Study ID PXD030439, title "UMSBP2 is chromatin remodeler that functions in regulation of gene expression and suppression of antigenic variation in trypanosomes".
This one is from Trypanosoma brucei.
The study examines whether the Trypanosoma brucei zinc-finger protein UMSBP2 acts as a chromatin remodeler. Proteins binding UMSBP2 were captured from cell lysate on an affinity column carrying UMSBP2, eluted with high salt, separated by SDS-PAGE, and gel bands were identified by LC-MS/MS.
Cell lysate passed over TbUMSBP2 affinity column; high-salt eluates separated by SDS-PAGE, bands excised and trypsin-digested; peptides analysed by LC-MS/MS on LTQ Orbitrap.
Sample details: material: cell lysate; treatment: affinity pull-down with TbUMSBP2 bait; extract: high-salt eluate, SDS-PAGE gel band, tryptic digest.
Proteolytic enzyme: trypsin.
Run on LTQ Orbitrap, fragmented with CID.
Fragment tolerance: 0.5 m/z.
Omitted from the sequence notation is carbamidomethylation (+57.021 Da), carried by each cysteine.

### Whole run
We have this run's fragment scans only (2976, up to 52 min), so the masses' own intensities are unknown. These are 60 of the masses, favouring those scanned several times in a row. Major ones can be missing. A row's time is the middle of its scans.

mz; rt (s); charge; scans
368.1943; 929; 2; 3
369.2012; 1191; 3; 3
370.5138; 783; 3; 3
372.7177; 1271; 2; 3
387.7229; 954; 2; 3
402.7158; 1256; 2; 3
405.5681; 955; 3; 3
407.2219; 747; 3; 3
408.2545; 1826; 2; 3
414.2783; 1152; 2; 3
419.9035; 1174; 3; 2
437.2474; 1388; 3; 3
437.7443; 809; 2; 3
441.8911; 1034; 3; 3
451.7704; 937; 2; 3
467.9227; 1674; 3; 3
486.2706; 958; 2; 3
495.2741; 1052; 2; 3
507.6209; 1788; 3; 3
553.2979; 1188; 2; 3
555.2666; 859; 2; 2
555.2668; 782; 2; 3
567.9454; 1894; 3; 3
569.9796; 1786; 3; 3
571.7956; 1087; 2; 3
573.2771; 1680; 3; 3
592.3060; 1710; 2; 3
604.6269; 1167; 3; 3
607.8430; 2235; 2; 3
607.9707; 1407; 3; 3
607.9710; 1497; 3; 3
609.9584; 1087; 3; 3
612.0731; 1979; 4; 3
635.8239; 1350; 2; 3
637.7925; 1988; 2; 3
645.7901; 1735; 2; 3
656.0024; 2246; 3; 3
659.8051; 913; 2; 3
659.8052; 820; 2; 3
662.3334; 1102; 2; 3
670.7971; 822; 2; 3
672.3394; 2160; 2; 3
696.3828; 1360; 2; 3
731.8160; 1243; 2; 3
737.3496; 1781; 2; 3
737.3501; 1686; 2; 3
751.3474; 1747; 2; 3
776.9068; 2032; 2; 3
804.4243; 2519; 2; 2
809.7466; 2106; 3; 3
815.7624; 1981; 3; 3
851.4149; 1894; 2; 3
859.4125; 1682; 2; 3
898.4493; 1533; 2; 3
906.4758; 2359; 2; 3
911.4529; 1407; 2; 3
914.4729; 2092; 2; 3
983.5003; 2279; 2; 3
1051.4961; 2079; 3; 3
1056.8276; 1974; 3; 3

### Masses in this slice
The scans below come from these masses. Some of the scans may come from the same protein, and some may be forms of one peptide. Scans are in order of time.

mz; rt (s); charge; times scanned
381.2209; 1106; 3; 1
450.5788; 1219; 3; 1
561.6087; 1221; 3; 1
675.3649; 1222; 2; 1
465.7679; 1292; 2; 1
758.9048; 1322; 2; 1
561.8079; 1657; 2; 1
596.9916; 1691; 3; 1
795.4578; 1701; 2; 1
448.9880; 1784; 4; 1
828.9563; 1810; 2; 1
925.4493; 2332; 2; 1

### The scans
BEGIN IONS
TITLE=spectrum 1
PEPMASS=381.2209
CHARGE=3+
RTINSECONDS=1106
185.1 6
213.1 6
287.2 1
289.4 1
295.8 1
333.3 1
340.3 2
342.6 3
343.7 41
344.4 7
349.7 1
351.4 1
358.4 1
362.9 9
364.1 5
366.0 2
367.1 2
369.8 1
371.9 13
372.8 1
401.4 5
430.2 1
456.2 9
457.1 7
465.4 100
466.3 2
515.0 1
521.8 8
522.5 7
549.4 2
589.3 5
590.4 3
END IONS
Identified fragments:
m/z 185.1: a2
m/z 213.1: b2
m/z 343.7: y5²⁺
m/z 362.9: b6²⁺
m/z 401.4: y6²⁺
m/z 456.2: b4
m/z 465.4: y7²⁺
m/z 521.8: y8²⁺
Peptide call: VLQDLRQNR
Match confidence: 0.99
Next best: none
From: 73 kDa paraflagellar rod protein (PFRC, Q26789)

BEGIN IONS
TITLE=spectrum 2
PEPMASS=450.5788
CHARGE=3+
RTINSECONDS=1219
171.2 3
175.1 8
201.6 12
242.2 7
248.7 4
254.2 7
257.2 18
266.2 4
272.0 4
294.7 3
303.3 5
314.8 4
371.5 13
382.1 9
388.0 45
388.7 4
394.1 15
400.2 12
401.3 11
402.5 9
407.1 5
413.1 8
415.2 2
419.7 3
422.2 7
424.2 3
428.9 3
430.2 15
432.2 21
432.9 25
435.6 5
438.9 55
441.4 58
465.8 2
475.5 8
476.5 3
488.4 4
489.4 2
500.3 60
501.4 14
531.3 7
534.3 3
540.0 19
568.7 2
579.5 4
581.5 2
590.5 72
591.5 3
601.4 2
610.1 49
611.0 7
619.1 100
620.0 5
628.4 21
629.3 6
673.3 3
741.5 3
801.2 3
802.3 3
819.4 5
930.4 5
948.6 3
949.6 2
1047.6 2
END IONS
Identified fragments:
m/z 171.2: b2
m/z 175.1: y1
m/z 201.6: y3²⁺ or b4²⁺
m/z 254.2: b3-H2O
m/z 303.3: y2
m/z 394.1: y9³⁺
m/z 402.5: y3
m/z 413.1: y10³⁺
m/z 475.5: y7²⁺
m/z 540.0: y8²⁺
m/z 590.5: y9²⁺
m/z 610.1: y10-H2O²⁺
m/z 619.1: y10²⁺
m/z 628.4: y5-H2O
m/z 629.3: y5-H2O iso1
m/z 819.4: b7
m/z 948.6: b8
m/z 1047.6: b9
Peptide call: LGTERFDEVKR
Match confidence: 0.99
Next best: none
From: 73 kDa paraflagellar rod protein (PFRC, Q26789)

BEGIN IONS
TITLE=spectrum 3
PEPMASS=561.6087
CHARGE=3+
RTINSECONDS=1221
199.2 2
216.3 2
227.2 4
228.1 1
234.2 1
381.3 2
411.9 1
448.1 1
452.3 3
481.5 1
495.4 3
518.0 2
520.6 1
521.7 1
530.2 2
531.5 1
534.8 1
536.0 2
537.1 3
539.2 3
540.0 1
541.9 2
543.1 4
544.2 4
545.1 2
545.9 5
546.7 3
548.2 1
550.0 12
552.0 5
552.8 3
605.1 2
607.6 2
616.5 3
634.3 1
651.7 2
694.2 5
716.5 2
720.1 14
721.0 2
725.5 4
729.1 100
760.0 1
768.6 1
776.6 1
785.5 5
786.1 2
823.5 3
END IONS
Identified fragments:
m/z 199.2: a2
m/z 227.2: b2
m/z 381.3: y3
m/z 452.3: y4
m/z 495.4: b8²⁺
m/z 616.5: b10²⁺
m/z 694.2: y6
m/z 720.1: y12-H2O²⁺
m/z 725.5: b12²⁺
m/z 729.1: y12²⁺
m/z 785.5: y13²⁺
m/z 823.5: y7
Peptide call: LISKCEEENQAFSK
Match confidence: 0.99
Next best: none
From: 73 kDa paraflagellar rod protein (PFRC, Q26789)

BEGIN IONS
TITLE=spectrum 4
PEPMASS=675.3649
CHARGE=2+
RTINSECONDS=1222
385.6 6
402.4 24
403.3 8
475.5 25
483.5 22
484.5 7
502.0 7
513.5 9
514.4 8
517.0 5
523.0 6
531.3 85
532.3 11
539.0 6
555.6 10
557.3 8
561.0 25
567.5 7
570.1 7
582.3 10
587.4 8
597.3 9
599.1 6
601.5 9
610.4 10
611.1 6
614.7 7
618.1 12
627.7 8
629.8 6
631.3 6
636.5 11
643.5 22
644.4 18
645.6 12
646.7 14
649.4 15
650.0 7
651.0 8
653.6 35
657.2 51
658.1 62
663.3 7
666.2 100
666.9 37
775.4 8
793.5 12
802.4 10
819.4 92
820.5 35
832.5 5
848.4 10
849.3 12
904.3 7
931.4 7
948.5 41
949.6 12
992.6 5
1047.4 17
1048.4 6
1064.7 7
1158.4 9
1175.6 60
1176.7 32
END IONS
The same neutral mass as scan 2, at another charge and at about the same time. Shared peaks include that scan's b7, b8, b9, y3 and y7²⁺.
Identified fragments:
m/z 402.4: y3
m/z 403.3: y3 iso1
m/z 475.5: y7²⁺
m/z 513.5: y4-H2O
m/z 531.3: y4
m/z 532.3: y4 iso1
m/z 557.3: b5
m/z 666.2: prec-H2O²⁺
m/z 775.4: y6-H2O
m/z 793.5: y6
m/z 802.4: b7-NH3
m/z 819.4: b7
m/z 820.5: b7 iso1
m/z 948.5: b8
m/z 1047.4: b9
m/z 1048.4: b9 iso1
m/z 1175.6: b10
m/z 1176.7: b10 iso1
Peptide call: LGTERFDEVKR
Match confidence: 0.99
Next best: none
From: 73 kDa paraflagellar rod protein (PFRC, Q26789)

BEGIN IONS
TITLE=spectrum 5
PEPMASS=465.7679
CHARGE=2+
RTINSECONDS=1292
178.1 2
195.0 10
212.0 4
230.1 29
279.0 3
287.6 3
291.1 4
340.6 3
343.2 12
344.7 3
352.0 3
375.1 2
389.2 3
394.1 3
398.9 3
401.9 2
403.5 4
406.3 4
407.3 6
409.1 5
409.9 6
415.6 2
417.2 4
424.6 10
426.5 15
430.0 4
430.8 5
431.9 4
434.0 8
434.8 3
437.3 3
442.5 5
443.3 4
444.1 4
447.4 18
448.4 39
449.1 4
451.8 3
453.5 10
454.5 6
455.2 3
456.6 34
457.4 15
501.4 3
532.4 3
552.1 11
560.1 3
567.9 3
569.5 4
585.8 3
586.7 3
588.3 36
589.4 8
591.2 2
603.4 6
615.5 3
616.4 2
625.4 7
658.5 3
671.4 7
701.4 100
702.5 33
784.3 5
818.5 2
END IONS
Identified fragments:
m/z 212.0: b2-H2O
m/z 230.1: b2
m/z 343.2: b3
m/z 389.2: y3
m/z 456.6: prec-H2O²⁺
m/z 588.3: y5
m/z 589.4: y5 iso1
m/z 701.4: y6
m/z 702.5: y6 iso1
m/z 784.3: b7
Peptide call: TQLAQLEK
Match confidence: 0.90
Next best: none
From: a variant or close relative of 73 kDa paraflagellar rod protein (PFRC, Q26789)

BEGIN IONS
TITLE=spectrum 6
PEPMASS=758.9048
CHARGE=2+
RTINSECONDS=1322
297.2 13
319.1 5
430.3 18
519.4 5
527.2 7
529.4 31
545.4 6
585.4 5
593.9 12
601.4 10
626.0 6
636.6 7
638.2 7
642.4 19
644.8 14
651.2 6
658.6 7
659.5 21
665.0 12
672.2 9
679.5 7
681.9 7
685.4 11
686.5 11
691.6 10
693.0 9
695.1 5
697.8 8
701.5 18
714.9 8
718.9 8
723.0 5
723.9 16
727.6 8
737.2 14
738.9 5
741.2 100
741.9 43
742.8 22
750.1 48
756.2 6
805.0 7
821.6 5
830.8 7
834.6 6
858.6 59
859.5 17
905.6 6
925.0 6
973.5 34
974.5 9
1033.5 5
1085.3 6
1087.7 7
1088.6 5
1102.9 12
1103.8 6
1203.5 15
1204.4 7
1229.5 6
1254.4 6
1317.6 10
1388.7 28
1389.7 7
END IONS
Identified fragments:
m/z 297.2: b3-NH3
m/z 430.3: y4
m/z 527.2: b5-NH3
m/z 529.4: y5
m/z 642.4: b6-NH3
m/z 658.6: y6
m/z 659.5: b6 or y12²⁺
m/z 672.2: b13²⁺
m/z 695.1: y13²⁺
m/z 750.1: prec-H2O²⁺
m/z 858.6: y8
m/z 973.5: y9
m/z 974.5: y9 iso1
m/z 1087.7: b10
m/z 1088.6: b10 iso1
m/z 1102.9: y10
m/z 1103.8: y10 iso1
m/z 1203.5: y11
m/z 1204.4: y11 iso1
m/z 1317.6: y12
m/z 1388.7: y13
m/z 1389.7: y13 iso1
Peptide call: KANTEDVTEVGVVR
Match confidence: 0.99
Next best: none
From: Golgi/lysosome glycoprotein 1 (Tb08.26N11.310, Q581Z5)

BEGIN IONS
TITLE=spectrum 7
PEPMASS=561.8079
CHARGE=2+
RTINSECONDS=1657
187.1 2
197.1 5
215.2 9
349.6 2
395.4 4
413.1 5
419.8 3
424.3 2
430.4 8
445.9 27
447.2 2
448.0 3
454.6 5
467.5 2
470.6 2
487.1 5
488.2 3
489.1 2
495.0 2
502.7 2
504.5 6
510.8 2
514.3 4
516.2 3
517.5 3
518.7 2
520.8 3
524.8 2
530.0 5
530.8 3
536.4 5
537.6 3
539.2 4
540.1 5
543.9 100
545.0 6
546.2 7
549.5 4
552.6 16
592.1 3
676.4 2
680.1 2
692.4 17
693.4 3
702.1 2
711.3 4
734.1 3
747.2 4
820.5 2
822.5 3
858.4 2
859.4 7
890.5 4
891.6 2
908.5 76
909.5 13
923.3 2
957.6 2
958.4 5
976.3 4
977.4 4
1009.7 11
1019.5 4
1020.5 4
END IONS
Identified fragments:
m/z 187.1: a2
m/z 197.1: b2-H2O
m/z 215.2: b2
m/z 413.1: b4-H2O
m/z 445.9: y8-H2O²⁺
m/z 536.4: y4
m/z 552.6: prec-H2O²⁺
m/z 692.4: y6
m/z 693.4: y6 iso1
m/z 890.5: y8-H2O
m/z 891.6: y8-H2O iso1
m/z 908.5: y8
m/z 909.5: y8 iso1
m/z 958.4: b9-H2O
m/z 1009.7: y9
Peptide call: ITSEGVFLEK
Match confidence: 0.99
Next best: none
From: fumarate hydratase (Tb03.26J7.860, Q580J2)

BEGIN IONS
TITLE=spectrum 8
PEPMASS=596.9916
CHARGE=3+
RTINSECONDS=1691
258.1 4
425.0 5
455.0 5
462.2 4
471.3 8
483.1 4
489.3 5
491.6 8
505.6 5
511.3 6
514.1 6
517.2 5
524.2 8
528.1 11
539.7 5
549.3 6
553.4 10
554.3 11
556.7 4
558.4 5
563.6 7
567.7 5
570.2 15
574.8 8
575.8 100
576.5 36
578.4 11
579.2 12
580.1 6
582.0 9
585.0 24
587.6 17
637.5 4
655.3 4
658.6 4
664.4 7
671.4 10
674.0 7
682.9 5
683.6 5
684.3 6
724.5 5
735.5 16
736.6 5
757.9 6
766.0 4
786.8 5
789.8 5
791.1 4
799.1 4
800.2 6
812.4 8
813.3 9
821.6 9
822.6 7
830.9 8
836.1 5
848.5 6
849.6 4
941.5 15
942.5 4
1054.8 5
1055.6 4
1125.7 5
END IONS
Identified fragments:
m/z 258.1: y2-H2O
m/z 471.3: b8²⁺
m/z 489.3: y8²⁺
m/z 528.1: b9²⁺
m/z 664.4: y5
m/z 735.5: y6
m/z 736.6: y6 iso1
m/z 812.4: b7
m/z 848.5: y7
m/z 941.5: b8
m/z 942.5: b8 iso1
m/z 1125.7: b10
Peptide call: LRQGVEEELAM(+15.99)LKEK
Match confidence: 0.99
Next best: none
From: 73 kDa paraflagellar rod protein (PFRC, Q26789)

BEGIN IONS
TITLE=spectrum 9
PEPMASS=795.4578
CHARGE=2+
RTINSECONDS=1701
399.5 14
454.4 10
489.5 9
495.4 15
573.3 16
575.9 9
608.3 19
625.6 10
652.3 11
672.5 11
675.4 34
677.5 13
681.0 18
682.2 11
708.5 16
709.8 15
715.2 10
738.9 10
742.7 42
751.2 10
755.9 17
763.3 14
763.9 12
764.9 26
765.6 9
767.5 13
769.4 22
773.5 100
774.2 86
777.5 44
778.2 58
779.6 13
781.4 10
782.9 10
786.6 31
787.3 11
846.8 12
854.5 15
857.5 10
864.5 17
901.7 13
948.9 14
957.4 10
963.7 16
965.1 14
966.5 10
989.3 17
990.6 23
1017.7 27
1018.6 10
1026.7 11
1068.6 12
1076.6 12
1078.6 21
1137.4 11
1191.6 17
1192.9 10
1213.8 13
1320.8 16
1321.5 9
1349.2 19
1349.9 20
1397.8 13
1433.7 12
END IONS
Identified fragments:
m/z 495.4: b4-NH3
m/z 573.3: y5
m/z 608.3: b5-NH3
m/z 708.5: b6-H2O or b12²⁺
m/z 738.9: y12²⁺
m/z 786.6: prec-H2O²⁺
m/z 854.5: b7
m/z 864.5: y7
m/z 1017.7: b8
m/z 1018.6: b8 iso1
m/z 1078.6: y9
m/z 1191.6: y10
m/z 1213.8: b10
m/z 1320.8: y11
m/z 1397.8: b12-H2O
Peptide call: IRELLTQYPVTTR
Match confidence: 0.99
Next best: none
From: fumarate hydratase (Tb03.26J7.860, Q580J2)

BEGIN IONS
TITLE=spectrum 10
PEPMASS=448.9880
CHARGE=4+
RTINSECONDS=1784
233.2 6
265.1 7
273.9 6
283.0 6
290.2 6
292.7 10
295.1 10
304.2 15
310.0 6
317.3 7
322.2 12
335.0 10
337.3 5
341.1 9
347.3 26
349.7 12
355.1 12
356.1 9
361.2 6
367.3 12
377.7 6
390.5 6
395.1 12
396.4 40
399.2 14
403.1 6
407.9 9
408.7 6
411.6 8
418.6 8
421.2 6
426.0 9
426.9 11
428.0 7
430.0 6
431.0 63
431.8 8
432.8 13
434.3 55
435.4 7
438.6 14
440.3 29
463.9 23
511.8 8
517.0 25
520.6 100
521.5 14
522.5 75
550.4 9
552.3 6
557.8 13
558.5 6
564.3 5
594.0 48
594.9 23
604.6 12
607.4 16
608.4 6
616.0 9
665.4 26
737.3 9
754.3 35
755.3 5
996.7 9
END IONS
Identified fragments:
m/z 347.3: y9³⁺
m/z 349.7: y6²⁺
m/z 396.4: y10³⁺
m/z 399.2: y7²⁺
m/z 434.3: b7²⁺
m/z 463.9: y8²⁺
m/z 520.6: y9²⁺
m/z 522.5: y13³⁺
m/z 594.0: y10²⁺
m/z 607.4: b5
m/z 608.4: b5 iso1
m/z 737.3: b6-NH3
m/z 754.3: b6
m/z 755.3: b6 iso1
Peptide call: VEYSQFLEVASQHKK
Match confidence: 0.99
Next best: none
From: 73 kDa paraflagellar rod protein (PFRC, Q26789)

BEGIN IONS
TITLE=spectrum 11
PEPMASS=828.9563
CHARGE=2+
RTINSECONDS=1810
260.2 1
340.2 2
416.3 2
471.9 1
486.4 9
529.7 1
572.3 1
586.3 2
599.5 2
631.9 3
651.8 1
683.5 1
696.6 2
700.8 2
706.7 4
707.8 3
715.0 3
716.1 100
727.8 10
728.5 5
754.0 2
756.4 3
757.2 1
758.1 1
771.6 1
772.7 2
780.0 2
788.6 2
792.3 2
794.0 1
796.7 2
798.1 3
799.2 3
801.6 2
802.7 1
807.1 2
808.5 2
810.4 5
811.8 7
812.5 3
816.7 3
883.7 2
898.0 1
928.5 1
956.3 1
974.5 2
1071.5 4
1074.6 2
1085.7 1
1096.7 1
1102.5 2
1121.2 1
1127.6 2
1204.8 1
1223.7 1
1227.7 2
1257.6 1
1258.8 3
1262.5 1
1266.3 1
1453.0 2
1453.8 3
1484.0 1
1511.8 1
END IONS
Identified fragments:
m/z 416.3: y4
m/z 631.9: y12²⁺
m/z 716.1: y14²⁺
m/z 772.7: y15²⁺
m/z 798.1: b7
m/z 974.5: y10
m/z 1453.8: b14
Peptide call: ILPACQDTGTAIVLGK
Match confidence: 0.99
Next best: none
From: fumarate hydratase (Tb03.26J7.860, Q580J2)

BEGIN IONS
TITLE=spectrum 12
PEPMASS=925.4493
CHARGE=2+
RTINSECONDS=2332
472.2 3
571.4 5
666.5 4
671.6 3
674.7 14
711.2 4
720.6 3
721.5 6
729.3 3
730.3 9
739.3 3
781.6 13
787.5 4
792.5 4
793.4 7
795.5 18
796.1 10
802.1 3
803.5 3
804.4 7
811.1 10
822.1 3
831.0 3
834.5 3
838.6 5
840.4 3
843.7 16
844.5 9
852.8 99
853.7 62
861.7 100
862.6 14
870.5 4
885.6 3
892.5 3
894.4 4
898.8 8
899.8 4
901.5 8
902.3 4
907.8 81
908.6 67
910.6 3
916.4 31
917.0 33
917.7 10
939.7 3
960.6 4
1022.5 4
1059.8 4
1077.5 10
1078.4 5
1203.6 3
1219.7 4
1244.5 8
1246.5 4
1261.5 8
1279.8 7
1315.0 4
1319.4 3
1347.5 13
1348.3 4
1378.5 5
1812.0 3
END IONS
Identified fragments: no assignments
Peptide call: no peptide assigned

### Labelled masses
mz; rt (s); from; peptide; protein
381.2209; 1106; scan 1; VLQDLRQNR; PFRC
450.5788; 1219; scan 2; LGTERFDEVKR; PFRC
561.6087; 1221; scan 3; LISKCEEENQAFSK; PFRC
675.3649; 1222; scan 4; LGTERFDEVKR; PFRC
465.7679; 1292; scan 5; TQLAQLEK; a variant or close relative of PFRC
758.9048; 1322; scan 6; KANTEDVTEVGVVR; Tb08.26N11.310
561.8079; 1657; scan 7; ITSEGVFLEK; Tb03.26J7.860
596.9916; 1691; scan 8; LRQGVEEELAM(+15.99)LKEK; PFRC
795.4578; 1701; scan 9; IRELLTQYPVTTR; Tb03.26J7.860
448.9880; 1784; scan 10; VEYSQFLEVASQHKK; PFRC
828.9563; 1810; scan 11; ILPACQDTGTAIVLGK; Tb03.26J7.860
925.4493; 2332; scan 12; unknown; -

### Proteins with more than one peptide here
- Scans 1, 2, 3, 4, 5, 8 and 10: 6 peptides of 73 kDa paraflagellar rod protein (PFRC, Q26789) or of its close relatives.
- Scans 7, 9 and 11: 3 peptides of fumarate hydratase (Tb03.26J7.860, Q580J2). These scans cover residues 127-142, 354-363 and 396-408 of its 565 residues.